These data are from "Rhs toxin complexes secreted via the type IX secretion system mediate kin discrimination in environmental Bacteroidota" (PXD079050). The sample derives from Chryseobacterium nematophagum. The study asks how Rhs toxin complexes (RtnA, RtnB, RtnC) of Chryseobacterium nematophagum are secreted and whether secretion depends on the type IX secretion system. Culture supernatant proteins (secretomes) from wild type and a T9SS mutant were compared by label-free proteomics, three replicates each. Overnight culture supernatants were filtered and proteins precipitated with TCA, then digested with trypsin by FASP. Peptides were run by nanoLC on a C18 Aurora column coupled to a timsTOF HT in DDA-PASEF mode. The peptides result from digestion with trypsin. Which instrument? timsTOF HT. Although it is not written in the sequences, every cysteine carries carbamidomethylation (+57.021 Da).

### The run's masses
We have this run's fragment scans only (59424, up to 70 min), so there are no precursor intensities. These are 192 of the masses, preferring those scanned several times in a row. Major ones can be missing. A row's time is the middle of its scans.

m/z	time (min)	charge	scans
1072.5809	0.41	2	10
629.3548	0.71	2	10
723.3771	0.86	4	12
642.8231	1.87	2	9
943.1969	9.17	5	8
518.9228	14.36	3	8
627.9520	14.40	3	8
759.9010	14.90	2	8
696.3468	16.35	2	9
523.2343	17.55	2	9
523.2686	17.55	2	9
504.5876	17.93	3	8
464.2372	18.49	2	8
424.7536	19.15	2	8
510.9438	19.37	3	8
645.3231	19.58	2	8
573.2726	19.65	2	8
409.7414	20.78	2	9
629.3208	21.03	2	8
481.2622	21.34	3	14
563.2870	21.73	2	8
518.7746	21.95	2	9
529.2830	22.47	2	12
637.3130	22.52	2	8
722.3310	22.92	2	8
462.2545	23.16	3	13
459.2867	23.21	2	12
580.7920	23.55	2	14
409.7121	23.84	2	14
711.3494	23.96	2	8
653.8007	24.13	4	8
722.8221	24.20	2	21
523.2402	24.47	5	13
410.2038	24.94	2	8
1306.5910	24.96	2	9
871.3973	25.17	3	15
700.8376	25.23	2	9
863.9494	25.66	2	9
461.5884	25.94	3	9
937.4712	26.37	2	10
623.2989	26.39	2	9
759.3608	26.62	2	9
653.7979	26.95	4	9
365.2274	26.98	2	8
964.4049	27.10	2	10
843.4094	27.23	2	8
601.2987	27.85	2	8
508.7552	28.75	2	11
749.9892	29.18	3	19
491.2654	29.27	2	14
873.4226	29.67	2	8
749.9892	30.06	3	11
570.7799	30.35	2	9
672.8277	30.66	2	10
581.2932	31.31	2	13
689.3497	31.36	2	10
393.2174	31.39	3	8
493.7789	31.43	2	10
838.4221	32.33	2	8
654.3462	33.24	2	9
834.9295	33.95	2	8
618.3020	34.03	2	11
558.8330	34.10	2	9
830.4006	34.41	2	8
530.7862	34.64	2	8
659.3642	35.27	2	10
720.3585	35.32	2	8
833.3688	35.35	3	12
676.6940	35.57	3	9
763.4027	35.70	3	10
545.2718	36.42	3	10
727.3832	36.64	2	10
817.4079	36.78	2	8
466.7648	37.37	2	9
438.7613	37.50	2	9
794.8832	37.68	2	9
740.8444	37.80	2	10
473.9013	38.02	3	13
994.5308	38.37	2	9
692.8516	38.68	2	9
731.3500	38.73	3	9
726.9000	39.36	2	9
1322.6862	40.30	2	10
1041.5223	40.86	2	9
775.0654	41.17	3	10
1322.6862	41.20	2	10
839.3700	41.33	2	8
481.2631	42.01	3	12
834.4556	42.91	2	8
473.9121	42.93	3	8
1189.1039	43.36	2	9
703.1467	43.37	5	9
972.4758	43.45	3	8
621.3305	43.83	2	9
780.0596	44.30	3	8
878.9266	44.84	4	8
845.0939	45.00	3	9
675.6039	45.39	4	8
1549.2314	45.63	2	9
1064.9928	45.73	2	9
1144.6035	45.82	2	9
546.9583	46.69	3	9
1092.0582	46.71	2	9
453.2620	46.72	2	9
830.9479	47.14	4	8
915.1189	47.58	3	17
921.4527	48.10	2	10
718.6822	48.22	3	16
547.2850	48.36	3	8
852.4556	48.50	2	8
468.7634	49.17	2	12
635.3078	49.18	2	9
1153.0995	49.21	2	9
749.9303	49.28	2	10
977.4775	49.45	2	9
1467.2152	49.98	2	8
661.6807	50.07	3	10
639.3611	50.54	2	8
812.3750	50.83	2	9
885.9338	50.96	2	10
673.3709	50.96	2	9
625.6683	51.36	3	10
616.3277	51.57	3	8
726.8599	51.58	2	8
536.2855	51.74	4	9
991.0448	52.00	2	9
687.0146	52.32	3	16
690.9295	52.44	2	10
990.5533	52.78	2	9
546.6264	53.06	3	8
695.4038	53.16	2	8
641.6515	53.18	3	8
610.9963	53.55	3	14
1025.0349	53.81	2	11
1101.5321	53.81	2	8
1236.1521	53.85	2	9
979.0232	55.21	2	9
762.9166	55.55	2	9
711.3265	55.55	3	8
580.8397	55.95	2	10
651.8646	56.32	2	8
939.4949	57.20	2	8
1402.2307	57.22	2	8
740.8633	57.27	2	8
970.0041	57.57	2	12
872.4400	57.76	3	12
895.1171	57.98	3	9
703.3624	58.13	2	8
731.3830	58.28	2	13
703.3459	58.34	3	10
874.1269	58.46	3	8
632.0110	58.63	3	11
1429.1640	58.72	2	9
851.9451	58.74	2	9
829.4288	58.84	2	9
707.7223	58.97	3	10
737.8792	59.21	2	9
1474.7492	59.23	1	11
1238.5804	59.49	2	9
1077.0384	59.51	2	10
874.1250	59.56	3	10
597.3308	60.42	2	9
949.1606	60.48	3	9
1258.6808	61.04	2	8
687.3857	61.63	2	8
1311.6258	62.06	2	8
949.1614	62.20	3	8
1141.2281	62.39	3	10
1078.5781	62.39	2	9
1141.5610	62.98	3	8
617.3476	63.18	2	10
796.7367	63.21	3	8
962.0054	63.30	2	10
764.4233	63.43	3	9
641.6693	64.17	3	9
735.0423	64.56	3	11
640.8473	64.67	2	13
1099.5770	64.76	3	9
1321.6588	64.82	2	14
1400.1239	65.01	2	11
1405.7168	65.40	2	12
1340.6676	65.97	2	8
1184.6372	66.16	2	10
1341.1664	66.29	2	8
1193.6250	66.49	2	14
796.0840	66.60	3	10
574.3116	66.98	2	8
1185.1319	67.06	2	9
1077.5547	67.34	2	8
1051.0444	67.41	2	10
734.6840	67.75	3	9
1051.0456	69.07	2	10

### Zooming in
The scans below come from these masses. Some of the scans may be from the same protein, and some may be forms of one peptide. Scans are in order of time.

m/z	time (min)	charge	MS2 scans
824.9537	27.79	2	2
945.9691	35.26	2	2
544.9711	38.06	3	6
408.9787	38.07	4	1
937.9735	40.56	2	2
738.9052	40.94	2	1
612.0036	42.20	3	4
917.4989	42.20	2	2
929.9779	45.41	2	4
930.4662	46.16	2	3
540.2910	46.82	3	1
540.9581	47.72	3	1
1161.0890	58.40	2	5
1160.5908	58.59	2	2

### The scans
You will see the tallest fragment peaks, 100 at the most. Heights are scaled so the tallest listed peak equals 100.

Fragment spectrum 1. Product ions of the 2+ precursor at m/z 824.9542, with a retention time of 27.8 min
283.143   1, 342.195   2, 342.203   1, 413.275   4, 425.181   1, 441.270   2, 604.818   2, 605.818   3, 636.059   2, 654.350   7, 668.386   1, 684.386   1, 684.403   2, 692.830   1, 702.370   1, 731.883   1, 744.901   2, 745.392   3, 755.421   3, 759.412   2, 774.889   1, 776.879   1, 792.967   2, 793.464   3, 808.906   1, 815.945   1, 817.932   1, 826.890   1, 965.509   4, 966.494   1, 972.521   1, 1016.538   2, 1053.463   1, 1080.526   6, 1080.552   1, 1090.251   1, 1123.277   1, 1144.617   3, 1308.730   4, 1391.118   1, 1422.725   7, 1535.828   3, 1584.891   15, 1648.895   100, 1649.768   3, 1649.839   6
Candidate: ILDVKDAM(ox)TETLKR (confidence 99%)
Protein: Isocitrate dehydrogenase [NADP] (D1632_09180, A0A3M7LB53)
Annotation:
ion	m/z
y8	965.509
y9	1080.526
y10++	604.818
y11++	654.350
y12	1422.725
y13	1535.828
b3	342.203
b4	441.270
b6	684.386
b7	755.421
y9-CH4SO	1016.538
y13-H2O++	759.412
a4	413.275
precursor-H2O++	815.945
precursor	1648.895

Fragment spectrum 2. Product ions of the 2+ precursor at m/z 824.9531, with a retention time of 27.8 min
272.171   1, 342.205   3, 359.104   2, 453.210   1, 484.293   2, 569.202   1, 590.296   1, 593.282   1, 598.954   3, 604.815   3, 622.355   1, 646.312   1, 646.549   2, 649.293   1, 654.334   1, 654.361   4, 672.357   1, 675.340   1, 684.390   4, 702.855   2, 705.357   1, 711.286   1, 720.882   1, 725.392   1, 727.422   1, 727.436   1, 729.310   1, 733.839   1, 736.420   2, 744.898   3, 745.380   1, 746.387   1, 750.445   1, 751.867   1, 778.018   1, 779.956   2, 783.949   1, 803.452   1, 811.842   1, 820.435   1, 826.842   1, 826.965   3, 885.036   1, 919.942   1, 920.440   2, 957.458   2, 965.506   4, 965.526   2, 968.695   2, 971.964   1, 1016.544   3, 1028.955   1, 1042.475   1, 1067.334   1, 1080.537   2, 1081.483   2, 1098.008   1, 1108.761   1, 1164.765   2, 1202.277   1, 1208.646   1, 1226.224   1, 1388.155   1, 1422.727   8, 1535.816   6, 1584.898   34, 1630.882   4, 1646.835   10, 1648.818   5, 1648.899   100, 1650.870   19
Same precursor as scan 1 and at about the same time. The peaks in common include that scan's b3, b6, y8, y9, y10++, y11++, y12 and y13.
Candidate: ILDVKDAM(ox)TETLKR (confidence 90%)
Protein: Isocitrate dehydrogenase [NADP] (D1632_09180, A0A3M7LB53)
Annotation:
ion	m/z
y8	965.506
y9	1080.537
y10	1208.646
y10++	604.815
y11++	654.361
y12	1422.727
y13	1535.816
b3	342.205
b6	684.390
y9-CH4SO	1016.544
y11-CH4SO++	622.355
y12-H2O++	702.855
precursor	1648.899

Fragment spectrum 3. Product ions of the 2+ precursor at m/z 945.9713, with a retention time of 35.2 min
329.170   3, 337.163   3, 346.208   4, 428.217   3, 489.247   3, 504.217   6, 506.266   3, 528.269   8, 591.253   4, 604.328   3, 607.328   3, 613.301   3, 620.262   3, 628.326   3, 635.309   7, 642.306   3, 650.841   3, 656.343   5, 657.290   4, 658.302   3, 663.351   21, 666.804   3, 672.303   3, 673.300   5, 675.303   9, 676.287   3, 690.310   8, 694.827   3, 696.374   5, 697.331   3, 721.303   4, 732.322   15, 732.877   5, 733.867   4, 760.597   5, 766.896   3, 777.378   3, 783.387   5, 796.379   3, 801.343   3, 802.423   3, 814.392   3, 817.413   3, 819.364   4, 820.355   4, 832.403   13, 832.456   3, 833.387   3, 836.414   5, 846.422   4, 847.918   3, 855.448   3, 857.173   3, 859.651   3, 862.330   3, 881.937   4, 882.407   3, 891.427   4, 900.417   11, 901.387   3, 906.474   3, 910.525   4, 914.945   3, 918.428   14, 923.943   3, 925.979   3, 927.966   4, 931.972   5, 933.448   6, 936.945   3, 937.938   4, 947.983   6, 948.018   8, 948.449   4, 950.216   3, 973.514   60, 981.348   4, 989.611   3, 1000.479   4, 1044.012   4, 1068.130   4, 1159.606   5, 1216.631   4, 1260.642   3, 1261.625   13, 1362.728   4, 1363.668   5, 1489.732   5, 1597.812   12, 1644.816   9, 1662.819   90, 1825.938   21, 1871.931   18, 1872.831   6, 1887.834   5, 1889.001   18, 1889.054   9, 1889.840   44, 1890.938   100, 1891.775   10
Candidate: LDPTTM(ox)GSVPNVGLM(ox)AQK (confidence 99%)
Protein: Isocitrate dehydrogenase [NADP] (D1632_09180, A0A3M7LB53)
Annotation:
ion	m/z
y3	346.208
y6	663.351
y9	973.514
y11	1159.606
y12	1216.631
y13	1363.668
y15++	783.387
y16	1662.819
b5	528.269
b6	675.303
b7	732.322
b8	819.364
b9	918.428
y16-H2O	1644.816
b6-H2O	657.290
b8-H2O	801.343
b9-H2O	900.417
precursor	1890.938

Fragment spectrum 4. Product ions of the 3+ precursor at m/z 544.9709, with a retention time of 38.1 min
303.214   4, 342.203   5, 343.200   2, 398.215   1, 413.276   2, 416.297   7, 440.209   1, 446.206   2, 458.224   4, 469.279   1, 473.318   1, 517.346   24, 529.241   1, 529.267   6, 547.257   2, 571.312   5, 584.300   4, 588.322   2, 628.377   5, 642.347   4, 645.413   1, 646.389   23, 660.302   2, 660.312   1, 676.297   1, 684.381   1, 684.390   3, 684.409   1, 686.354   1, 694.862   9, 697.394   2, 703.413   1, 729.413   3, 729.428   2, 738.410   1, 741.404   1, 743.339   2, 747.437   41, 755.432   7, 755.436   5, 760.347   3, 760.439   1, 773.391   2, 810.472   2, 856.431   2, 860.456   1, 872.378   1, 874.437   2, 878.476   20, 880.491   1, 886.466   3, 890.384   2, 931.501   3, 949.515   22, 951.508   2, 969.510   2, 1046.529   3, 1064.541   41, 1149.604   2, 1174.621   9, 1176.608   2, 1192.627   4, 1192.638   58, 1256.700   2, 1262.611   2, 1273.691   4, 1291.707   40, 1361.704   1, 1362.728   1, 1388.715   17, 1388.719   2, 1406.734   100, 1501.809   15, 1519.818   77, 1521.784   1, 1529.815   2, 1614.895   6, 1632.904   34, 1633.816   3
Compared with scan 2, this peptide measures about 16.00 Da lighter. Recurring here: that scan's b3 and b6. Moved by the same mass: scan 2's y8 to 949.515, y9 to 1064.541, y10 to 1192.638, y12 to 1406.734, y13 to 1519.818.
Candidate: ILDVKDAMTETLKR (confidence 99%)
Protein: Isocitrate dehydrogenase [NADP] (D1632_09180, A0A3M7LB53)
Annotation:
ion	m/z
y2	303.214
y3	416.297
y4	517.346
y5	646.389
y6	747.437
y7	878.476
y8	949.515
y9	1064.541
y10	1192.638
y11	1291.707
y12	1406.734
y13	1519.818
b3	342.203
b6	684.390
b7	755.432
b8	886.466
y5-H2O	628.377
y6-H2O	729.428
y8-H2O	931.501
y9-H2O	1046.529
y10-H2O	1174.621
y11-H2O	1273.691
y12-H2O	1388.719
y12-H2O++	694.862
y13-H2O	1501.809
b7-NH3	738.410
b9-H2O	969.510
precursor	1632.904
int. DVK	343.200
int. KDAM	446.206
int. DVKD	458.224

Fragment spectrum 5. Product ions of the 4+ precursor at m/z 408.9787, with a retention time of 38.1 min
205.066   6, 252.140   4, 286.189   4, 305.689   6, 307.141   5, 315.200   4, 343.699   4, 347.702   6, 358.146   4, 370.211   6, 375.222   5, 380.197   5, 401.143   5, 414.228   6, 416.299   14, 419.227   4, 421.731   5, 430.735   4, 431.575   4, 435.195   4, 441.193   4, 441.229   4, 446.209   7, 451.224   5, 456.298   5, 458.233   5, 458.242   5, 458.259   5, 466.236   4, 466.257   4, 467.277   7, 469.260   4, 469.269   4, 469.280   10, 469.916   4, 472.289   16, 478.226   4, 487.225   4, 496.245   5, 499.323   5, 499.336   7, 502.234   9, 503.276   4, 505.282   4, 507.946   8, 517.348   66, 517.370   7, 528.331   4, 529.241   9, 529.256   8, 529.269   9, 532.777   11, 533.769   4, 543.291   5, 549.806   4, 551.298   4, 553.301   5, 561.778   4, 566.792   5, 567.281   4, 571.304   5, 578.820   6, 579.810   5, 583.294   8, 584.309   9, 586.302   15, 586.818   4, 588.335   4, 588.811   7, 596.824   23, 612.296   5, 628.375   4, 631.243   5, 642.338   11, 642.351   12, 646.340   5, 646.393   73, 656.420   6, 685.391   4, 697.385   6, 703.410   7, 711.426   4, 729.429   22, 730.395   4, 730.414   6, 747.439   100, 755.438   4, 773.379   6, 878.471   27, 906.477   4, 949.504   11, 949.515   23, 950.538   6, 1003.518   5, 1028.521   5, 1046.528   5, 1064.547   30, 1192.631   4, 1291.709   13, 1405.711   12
Same neutral mass as scan 4, in a different charge state and at about the same time. Shared peaks include scan 4's y4, y5, y6, y7, y8, y9, y10 and y11.
Candidate: ILDVKDAMTETLKR (confidence 99%)
Protein: Isocitrate dehydrogenase [NADP] (D1632_09180, A0A3M7LB53)
Annotation:
ion	m/z
y3	416.299
y4	517.348
y5	646.393
y6	747.439
y7	878.471
y8	949.515
y9	1064.547
y9++	532.777
y10	1192.631
y10++	596.824
y11	1291.709
b7	755.438
y2-NH3	286.189
y4-H2O	499.336
y5-H2O	628.375
y6-H2O	729.429
y6-NH3	730.414
y7-H2O++	430.735
y8-H2O++	466.257
y9-H2O	1046.528
int. KDAM	446.209

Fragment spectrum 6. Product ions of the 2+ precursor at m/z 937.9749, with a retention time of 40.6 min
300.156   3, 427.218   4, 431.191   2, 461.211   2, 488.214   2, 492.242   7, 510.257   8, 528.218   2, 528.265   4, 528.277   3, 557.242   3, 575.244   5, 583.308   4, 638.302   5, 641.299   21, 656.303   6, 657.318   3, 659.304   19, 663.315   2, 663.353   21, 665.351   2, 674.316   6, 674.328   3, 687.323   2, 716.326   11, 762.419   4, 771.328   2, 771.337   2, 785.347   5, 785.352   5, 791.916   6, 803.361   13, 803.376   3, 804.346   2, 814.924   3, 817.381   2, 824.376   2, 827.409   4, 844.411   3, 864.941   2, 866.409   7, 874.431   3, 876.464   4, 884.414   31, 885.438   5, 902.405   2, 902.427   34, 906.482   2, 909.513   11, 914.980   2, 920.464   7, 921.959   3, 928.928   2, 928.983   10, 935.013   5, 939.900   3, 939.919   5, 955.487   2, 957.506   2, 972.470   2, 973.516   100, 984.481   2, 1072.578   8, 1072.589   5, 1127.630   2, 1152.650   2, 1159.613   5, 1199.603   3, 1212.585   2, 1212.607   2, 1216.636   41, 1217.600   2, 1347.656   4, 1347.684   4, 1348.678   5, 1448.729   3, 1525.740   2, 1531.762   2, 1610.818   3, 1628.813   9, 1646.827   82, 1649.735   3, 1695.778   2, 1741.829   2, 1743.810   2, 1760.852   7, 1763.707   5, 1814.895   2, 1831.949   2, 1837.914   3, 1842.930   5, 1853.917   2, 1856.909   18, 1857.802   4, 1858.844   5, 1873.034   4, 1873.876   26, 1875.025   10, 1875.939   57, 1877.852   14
Against scan 3, this peptide measures about 15.99 Da lighter. Shared peaks include scan 3's b5, y6, y9, y11 and y12. Moved by the same mass: that scan's b6 to 659.304, b7 to 716.326, b8 to 803.361, b9 to 902.427, y13 to 1347.684.
Candidate: LDPTTMGSVPNVGLM(ox)AQK (confidence 99%)
Protein: Isocitrate dehydrogenase [NADP] (D1632_09180, A0A3M7LB53)
Annotation:
ion	m/z
y6	663.353
y7	762.419
y8	876.464
y9	973.516
y10	1072.578
y11	1159.613
y12	1216.636
y13	1347.684
y14	1448.729
y16	1646.827
b4	427.218
b5	528.265
b6	659.304
b7	716.326
b8	803.361
b9	902.427
b12	1212.585
y9-CH4SO	909.513
y10-NH3++	528.277
y12-NH3	1199.603
y15-H2O	1531.762
y16-H2O	1628.813
y16-H2O++	814.924
y17-H2O	1743.810
b5-H2O	510.257
b6-H2O	641.299
b8-H2O	785.352
b9-H2O	884.414
a9	874.431
precursor-H2O++	928.983
int. PTT	300.156
y13 M+1	1348.678

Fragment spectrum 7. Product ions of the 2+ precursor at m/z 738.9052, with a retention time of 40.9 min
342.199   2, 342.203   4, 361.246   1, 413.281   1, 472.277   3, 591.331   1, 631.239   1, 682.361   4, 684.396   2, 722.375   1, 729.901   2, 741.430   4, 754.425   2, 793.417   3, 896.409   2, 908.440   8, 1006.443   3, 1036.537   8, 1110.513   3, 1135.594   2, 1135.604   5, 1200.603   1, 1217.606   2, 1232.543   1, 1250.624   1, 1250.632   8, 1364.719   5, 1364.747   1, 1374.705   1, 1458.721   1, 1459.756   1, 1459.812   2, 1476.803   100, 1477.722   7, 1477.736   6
Against scan 5, the neutral mass is about 156.09 Da lighter. Moved by the same mass: that scan's y7 to 722.375 (y6 here), y8 to 793.417 (y7 here), y9 to 908.440 (y8 here), y10 to 1036.537 (y9 here), y11 to 1135.604 (y10 here).
Candidate: ILDVKDAMTETLK (confidence 99%)
Protein: Isocitrate dehydrogenase [NADP] (D1632_09180, A0A3M7LB53)
Annotation:
ion	m/z
y3	361.246
y5	591.331
y6	722.375
y7	793.417
y8	908.440
y9	1036.537
y10	1135.604
y11	1250.632
y12++	682.361
b3	342.203
b6	684.396
b11	1217.606
y4-H2O	472.277
precursor-H2O++	729.901
precursor	1476.803

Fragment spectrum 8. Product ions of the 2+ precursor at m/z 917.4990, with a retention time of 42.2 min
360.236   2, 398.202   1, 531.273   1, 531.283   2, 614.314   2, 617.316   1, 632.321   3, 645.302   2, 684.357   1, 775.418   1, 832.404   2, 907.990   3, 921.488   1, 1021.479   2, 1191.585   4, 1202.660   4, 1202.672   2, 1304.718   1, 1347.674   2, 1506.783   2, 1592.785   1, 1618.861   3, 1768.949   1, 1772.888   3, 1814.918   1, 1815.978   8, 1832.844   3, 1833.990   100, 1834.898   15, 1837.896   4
Candidate: SKLSDTPAIFWLDKGR (confidence 90%)
Protein: Isocitrate dehydrogenase [NADP] (D1632_09180, A0A3M7LB53)
Annotation:
ion	m/z
y3	360.236
y7	921.488
y10	1202.672
y14	1618.861
b5	531.273
b6	632.321
b6-H2O	614.314
precursor	1833.990

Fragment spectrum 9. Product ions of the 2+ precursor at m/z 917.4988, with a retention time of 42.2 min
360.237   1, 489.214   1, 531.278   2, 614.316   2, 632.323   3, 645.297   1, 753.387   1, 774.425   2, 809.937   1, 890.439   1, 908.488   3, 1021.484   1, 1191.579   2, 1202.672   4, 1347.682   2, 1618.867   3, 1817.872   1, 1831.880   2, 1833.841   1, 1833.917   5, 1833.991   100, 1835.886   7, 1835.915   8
The same precursor as scan 8 and at about the same time. The peaks in common include that scan's b5, b6, y3, y10 and y14.
Candidate: SKLSDTPAIFWLDKGR (confidence 90%)
Protein: Isocitrate dehydrogenase [NADP] (D1632_09180, A0A3M7LB53)
Annotation:
ion	m/z
y3	360.237
y6	774.425
y10	1202.672
y13++	753.387
y14	1618.867
y14++	809.937
b5	531.278
b6	632.323
b6-H2O	614.316
precursor-H2O++	908.488
precursor	1833.991

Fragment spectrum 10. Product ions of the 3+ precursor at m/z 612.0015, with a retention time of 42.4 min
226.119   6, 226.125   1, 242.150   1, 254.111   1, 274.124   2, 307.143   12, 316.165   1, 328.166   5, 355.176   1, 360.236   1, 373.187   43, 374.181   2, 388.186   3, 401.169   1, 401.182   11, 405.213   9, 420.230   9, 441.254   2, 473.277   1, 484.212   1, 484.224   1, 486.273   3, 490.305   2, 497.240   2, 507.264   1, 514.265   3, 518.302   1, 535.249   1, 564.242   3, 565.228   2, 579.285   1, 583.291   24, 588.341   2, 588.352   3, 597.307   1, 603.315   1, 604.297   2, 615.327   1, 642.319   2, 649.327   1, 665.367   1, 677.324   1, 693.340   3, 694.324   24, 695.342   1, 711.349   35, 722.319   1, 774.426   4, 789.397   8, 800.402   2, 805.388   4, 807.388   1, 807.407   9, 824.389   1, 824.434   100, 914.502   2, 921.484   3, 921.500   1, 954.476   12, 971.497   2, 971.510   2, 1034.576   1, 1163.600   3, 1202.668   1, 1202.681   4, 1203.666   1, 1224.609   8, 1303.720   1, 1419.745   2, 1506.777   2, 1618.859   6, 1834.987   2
The same neutral mass as scan 9, at another charge and at about the same time. Shared peaks include that scan's y3, y6, y10 and y14.
Candidate: SKLSDTPAIFWLDKGR (confidence 90%)
Protein: Isocitrate dehydrogenase [NADP] (D1632_09180, A0A3M7LB53)
Annotation:
ion	m/z
y3	360.236
y5	588.352
y6	774.426
y7	921.500
y8	1034.576
y10	1202.668
y11	1303.720
y14	1618.859
y10 M+1	1203.666

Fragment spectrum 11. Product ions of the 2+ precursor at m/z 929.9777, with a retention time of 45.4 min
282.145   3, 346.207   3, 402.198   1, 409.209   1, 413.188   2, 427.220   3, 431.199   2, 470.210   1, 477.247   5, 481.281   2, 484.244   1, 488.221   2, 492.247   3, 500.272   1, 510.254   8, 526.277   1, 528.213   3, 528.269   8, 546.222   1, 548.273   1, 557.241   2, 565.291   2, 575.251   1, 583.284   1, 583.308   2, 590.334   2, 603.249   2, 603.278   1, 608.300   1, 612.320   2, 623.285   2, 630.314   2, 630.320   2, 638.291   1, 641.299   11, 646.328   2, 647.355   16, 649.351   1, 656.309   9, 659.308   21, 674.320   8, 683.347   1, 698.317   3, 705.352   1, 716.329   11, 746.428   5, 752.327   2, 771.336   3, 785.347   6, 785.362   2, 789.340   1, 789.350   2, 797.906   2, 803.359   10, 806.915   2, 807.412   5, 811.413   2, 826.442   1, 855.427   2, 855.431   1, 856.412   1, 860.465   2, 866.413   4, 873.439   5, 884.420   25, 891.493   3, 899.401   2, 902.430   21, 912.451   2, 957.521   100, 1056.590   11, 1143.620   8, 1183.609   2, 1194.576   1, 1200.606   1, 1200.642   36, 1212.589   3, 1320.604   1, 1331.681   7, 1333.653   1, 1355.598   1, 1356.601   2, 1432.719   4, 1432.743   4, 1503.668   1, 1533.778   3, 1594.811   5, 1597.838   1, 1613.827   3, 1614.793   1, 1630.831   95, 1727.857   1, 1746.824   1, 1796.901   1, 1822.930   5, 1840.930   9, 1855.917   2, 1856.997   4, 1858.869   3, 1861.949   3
Against scan 6, the neutral mass is about 15.99 Da lighter. Recurring here: scan 6's b4, b5, b6, b7, b8, b9 and b12. Shifted by that mass: that scan's y6 to 647.355, y7 to 746.428, y8 to 860.465, y9 to 957.521, y10 to 1056.590.
Candidate: LDPTTMGSVPNVGLMAQK (confidence 99%)
Protein: Isocitrate dehydrogenase [NADP] (D1632_09180, A0A3M7LB53)
Annotation:
ion	m/z
y3	346.207
y4	477.247
y5	590.334
y6	647.355
y7	746.428
y8	860.465
y9	957.521
y10	1056.590
y11	1143.620
y12	1200.642
y13	1331.681
y14	1432.719
y15	1533.778
y16	1630.831
y17++	873.439
b4	427.220
b5	528.269
b6	659.308
b7	716.329
b8	803.359
b9	902.430
b12	1212.589
y12-NH3	1183.609
y16-H2O++	806.915
y16-NH3++	807.412
y17-H2O	1727.857
b4-H2O	409.209
b5-H2O	510.254
b6-H2O	641.299
b7-H2O	698.317
b8-H2O	785.347
b9-H2O	884.420
b12-H2O	1194.576
a5	500.272
int. PTTM	431.199
int. PNVGL	481.281
int. PTTMG	488.221
int. PTTMGS	575.251
int. PNVGLM	612.320

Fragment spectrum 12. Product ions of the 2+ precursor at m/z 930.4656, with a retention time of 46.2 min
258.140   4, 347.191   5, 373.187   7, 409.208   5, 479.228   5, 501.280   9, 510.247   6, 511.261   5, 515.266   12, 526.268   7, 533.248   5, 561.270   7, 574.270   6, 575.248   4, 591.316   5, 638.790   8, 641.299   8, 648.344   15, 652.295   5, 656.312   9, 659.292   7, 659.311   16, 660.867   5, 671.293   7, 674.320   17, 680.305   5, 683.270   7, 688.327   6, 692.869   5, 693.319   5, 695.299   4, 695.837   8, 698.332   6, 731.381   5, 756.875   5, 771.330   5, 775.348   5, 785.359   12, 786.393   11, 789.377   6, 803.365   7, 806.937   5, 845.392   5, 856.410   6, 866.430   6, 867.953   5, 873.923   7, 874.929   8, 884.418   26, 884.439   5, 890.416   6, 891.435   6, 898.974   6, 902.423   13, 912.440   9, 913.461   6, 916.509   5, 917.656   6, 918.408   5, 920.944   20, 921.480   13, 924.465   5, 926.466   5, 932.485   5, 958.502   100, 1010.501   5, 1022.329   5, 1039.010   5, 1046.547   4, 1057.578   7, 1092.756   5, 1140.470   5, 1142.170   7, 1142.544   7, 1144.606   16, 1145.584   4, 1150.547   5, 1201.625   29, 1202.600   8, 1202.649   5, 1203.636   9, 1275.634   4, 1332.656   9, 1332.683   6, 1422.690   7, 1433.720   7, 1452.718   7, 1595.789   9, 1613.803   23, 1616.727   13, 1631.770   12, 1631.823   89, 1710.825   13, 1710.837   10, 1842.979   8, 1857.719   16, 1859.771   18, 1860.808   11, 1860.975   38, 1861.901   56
Relative to scan 11, this peptide measures about 0.98 Da heavier. Recurring here: scan 11's b6, b8 and b9. Moved by the same mass: that scan's y3 to 347.191, y5 to 591.316, y6 to 648.344, y9 to 958.502, y10 to 1057.578.
Candidate: LDPTTMGSVPNVGLMAQ(deam)K (confidence 95%)
Protein: Isocitrate dehydrogenase [NADP] (D1632_09180, A0A3M7LB53)
Annotation:
ion	m/z
y3	347.191
y5	591.316
y6	648.344
y9	958.502
y10	1057.578
y11	1144.606
y12	1201.625
y13	1332.656
y14	1433.720
y16	1631.823
y17++	873.923
b6	659.311
b8	803.365
b9	902.423
y16-H2O	1613.803
b4-H2O	409.208
b5-H2O	510.247
b6-H2O	641.299
b8-H2O	785.359
b9-H2O	884.418
int. PTTMGS	575.248

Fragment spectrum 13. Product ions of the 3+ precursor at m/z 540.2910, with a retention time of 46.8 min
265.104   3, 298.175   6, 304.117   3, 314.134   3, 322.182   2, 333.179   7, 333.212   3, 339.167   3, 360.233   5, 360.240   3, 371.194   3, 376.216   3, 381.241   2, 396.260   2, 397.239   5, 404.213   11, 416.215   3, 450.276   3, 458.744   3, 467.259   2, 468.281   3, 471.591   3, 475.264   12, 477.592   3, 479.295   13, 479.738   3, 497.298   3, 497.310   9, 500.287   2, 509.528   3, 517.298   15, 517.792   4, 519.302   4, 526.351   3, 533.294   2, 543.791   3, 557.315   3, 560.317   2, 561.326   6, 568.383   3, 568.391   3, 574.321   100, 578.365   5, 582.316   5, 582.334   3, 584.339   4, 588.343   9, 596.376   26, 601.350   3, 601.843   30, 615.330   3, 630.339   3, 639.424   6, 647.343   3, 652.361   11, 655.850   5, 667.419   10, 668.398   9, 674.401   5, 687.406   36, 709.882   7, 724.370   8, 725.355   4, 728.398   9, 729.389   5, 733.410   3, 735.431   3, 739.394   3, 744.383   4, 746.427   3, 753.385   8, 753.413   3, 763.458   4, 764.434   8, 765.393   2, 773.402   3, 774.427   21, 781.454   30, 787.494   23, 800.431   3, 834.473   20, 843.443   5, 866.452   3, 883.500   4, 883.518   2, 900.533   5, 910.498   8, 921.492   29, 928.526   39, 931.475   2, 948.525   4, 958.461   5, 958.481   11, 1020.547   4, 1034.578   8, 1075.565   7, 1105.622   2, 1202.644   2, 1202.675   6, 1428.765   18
Relative to scan 10, the neutral mass is about 215.13 Da lighter. The peaks in common include that scan's y3, y5, y6, y7, y8 and y10.
Candidate: LSDTPAIFWLDKGR (confidence 99%)
Protein: Isocitrate dehydrogenase [NADP] (D1632_09180, A0A3M7LB53)
Annotation:
ion	m/z
y3	360.233
y4	475.264
y5	588.343
y6	774.427
y7	921.492
y8	1034.578
y8++	517.792
y9	1105.622
y10	1202.675
y10++	601.843
y11++	652.361
y12++	709.882
y13++	753.385
y13-H2O++	744.383
Probable second peptide in the scan: KAPVTVANFIGLAEGK [z=3] - y3 333.179, b4 396.260, y4 404.213, b5 497.310, y5 517.298, y6 574.321, b6 596.376, y7 687.406, b8 781.454, y8 834.473, b9 928.526

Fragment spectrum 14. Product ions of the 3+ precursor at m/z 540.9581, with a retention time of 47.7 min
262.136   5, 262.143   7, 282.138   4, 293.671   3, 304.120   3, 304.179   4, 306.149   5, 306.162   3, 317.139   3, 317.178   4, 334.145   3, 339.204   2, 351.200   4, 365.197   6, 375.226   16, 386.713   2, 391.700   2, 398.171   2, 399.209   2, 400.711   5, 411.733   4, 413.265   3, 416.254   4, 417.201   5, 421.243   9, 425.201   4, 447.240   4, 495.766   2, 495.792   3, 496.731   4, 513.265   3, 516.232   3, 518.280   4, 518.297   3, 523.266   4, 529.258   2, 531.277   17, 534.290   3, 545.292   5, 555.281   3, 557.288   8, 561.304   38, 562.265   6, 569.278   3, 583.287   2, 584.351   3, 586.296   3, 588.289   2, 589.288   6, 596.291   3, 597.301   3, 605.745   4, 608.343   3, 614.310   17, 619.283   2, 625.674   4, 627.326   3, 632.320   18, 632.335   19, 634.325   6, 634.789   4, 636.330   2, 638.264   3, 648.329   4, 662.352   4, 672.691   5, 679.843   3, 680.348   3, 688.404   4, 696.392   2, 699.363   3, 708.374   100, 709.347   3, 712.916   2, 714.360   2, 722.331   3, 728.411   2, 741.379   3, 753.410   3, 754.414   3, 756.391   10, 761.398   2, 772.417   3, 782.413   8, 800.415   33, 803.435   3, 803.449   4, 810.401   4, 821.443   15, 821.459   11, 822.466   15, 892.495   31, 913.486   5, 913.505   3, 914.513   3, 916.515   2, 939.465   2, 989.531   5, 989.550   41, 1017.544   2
Against scan 10, the neutral mass is about 213.13 Da lighter. Shifted by that mass: that scan's y5 to 375.226 (y3 here), y6 to 561.304 (y4 here), y7 to 708.374 (y5 here), y8 to 821.459 (y6 here), y10 to 989.550 (y8 here).
Candidate: SKLSDTPAIFWLDK (confidence 99%)
Protein: Isocitrate dehydrogenase [NADP] (D1632_09180, A0A3M7LB53)
Annotation:
ion	m/z
y2	262.136
y3	375.226
y4	561.304
y5	708.374
y6	821.459
y7	892.495
y8	989.550
b4	416.254
b5	531.277
b6	632.320
b7++	365.197
b8	800.415
b8++	400.711
b9	913.505
y6-H2O	803.449
b5-H2O	513.265
b6-H2O	614.310
b8-H2O	782.413
b8-H2O++	391.700
a8	772.417
int. LSDT	417.201
int. IFW	447.240
int. AIFW	518.280
int. FWLD	562.265
int. PAIFWL	728.411
b9 M+1	914.513

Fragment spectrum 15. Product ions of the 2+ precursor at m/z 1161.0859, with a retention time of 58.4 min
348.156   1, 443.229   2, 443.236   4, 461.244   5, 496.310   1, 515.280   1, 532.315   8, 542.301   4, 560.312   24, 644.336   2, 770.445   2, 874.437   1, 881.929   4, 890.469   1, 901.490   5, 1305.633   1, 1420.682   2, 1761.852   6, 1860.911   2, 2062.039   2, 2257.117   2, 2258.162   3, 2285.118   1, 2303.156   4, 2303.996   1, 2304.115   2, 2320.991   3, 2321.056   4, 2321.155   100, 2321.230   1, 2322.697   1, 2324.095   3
Candidate: M(ox)LSIVPLMN(deam)GGGLFETGAGGSAPK (confidence 90%)
Protein: Isocitrate dehydrogenase [NADP] (D1632_09180, A0A3M7LB53)
Annotation:
ion	m/z
y8	644.336
y10	874.437
y15	1305.633
y16	1420.682
y19	1761.852
y20	1860.911
b3	348.156
b4	461.244
b5	560.312
b7	770.445
b8	901.490
b4-H2O	443.229
b5-CH4SO	496.310
b5-H2O	542.301
a5	532.315
precursor	2321.155

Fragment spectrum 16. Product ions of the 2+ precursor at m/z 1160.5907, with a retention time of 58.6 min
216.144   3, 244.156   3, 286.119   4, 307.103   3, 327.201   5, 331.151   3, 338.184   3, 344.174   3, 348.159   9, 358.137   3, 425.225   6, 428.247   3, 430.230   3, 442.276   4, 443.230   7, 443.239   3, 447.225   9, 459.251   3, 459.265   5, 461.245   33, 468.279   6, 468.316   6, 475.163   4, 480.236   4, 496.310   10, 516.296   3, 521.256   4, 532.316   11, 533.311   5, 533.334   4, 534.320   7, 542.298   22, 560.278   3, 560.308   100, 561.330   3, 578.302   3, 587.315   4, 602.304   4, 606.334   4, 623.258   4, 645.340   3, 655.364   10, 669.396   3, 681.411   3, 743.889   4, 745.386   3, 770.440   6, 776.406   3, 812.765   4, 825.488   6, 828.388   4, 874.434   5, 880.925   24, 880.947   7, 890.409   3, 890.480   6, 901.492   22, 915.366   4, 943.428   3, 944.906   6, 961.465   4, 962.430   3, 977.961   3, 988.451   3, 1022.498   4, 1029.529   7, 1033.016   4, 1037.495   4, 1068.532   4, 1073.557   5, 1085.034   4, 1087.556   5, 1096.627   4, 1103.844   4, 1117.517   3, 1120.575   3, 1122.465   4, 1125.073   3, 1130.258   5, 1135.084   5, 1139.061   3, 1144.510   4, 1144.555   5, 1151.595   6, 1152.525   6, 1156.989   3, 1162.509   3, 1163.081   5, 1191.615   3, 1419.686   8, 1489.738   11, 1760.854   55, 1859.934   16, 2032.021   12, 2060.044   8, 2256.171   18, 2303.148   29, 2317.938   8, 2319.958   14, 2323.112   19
Compared with scan 15, this peptide measures about 0.99 Da lighter. Recurring here: that scan's b3, b4, b5, b7, b8 and y10. Shifted by that mass: that scan's y16 to 1419.686, y19 to 1760.854, y20 to 1859.934.
Candidate: M(ox)LSIVPLMNGGGLFETGAGGSAPK (confidence 90%)
Protein: Isocitrate dehydrogenase [NADP] (D1632_09180, A0A3M7LB53)
Annotation:
ion	m/z
y5	459.251
y7	587.315
y9	745.386
y10	874.434
y13	1191.615
y16	1419.686
y19	1760.854
y19++	880.925
y20	1859.934
y22	2060.044
b3	348.159
b4	461.245
b5	560.308
b7	770.440
b8	901.492
b4-H2O	443.230
b5-CH4SO	496.310
b5-H2O	542.298
a5	532.316
precursor-H2O++	1151.595
int. GLFE	447.225

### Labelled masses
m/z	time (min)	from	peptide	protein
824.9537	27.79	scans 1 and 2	ILDVKDAM(ox)TETLKR	Isocitrate dehydrogenase [NADP] (A0A3M7LB53)
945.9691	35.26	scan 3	LDPTTM(ox)GSVPNVGLM(ox)AQK	Isocitrate dehydrogenase [NADP] (A0A3M7LB53)
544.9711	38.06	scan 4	ILDVKDAMTETLKR	Isocitrate dehydrogenase [NADP] (A0A3M7LB53)
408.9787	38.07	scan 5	ILDVKDAMTETLKR	Isocitrate dehydrogenase [NADP] (A0A3M7LB53)
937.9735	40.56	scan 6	LDPTTMGSVPNVGLM(ox)AQK	Isocitrate dehydrogenase [NADP] (A0A3M7LB53)
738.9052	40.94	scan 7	ILDVKDAMTETLK	Isocitrate dehydrogenase [NADP] (A0A3M7LB53)
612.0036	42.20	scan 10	SKLSDTPAIFWLDKGR	Isocitrate dehydrogenase [NADP] (A0A3M7LB53)
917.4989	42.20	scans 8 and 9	SKLSDTPAIFWLDKGR	Isocitrate dehydrogenase [NADP] (A0A3M7LB53)
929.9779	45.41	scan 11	LDPTTMGSVPNVGLMAQK	Isocitrate dehydrogenase [NADP] (A0A3M7LB53)
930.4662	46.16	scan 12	LDPTTMGSVPNVGLMAQ(deam)K	Isocitrate dehydrogenase [NADP] (A0A3M7LB53)
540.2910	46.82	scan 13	LSDTPAIFWLDKGR	Isocitrate dehydrogenase [NADP] (A0A3M7LB53)
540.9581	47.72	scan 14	SKLSDTPAIFWLDK	Isocitrate dehydrogenase [NADP] (A0A3M7LB53)
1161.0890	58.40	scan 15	M(ox)LSIVPLMN(deam)GGGLFETGAGGSAPK	Isocitrate dehydrogenase [NADP] (A0A3M7LB53)
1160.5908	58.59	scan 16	M(ox)LSIVPLMNGGGLFETGAGGSAPK	Isocitrate dehydrogenase [NADP] (A0A3M7LB53)

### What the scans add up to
- Scans 1, 2, 3, 4, 5, 6, 7, 8, 9, 10, 11, 12, 13, 14, 15 and 16: 7 peptides of Isocitrate dehydrogenase [NADP] (D1632_09180, A0A3M7LB53). These scans cover residues 398-415, 476-491, 517-530 and 564-587 of its 739 residues.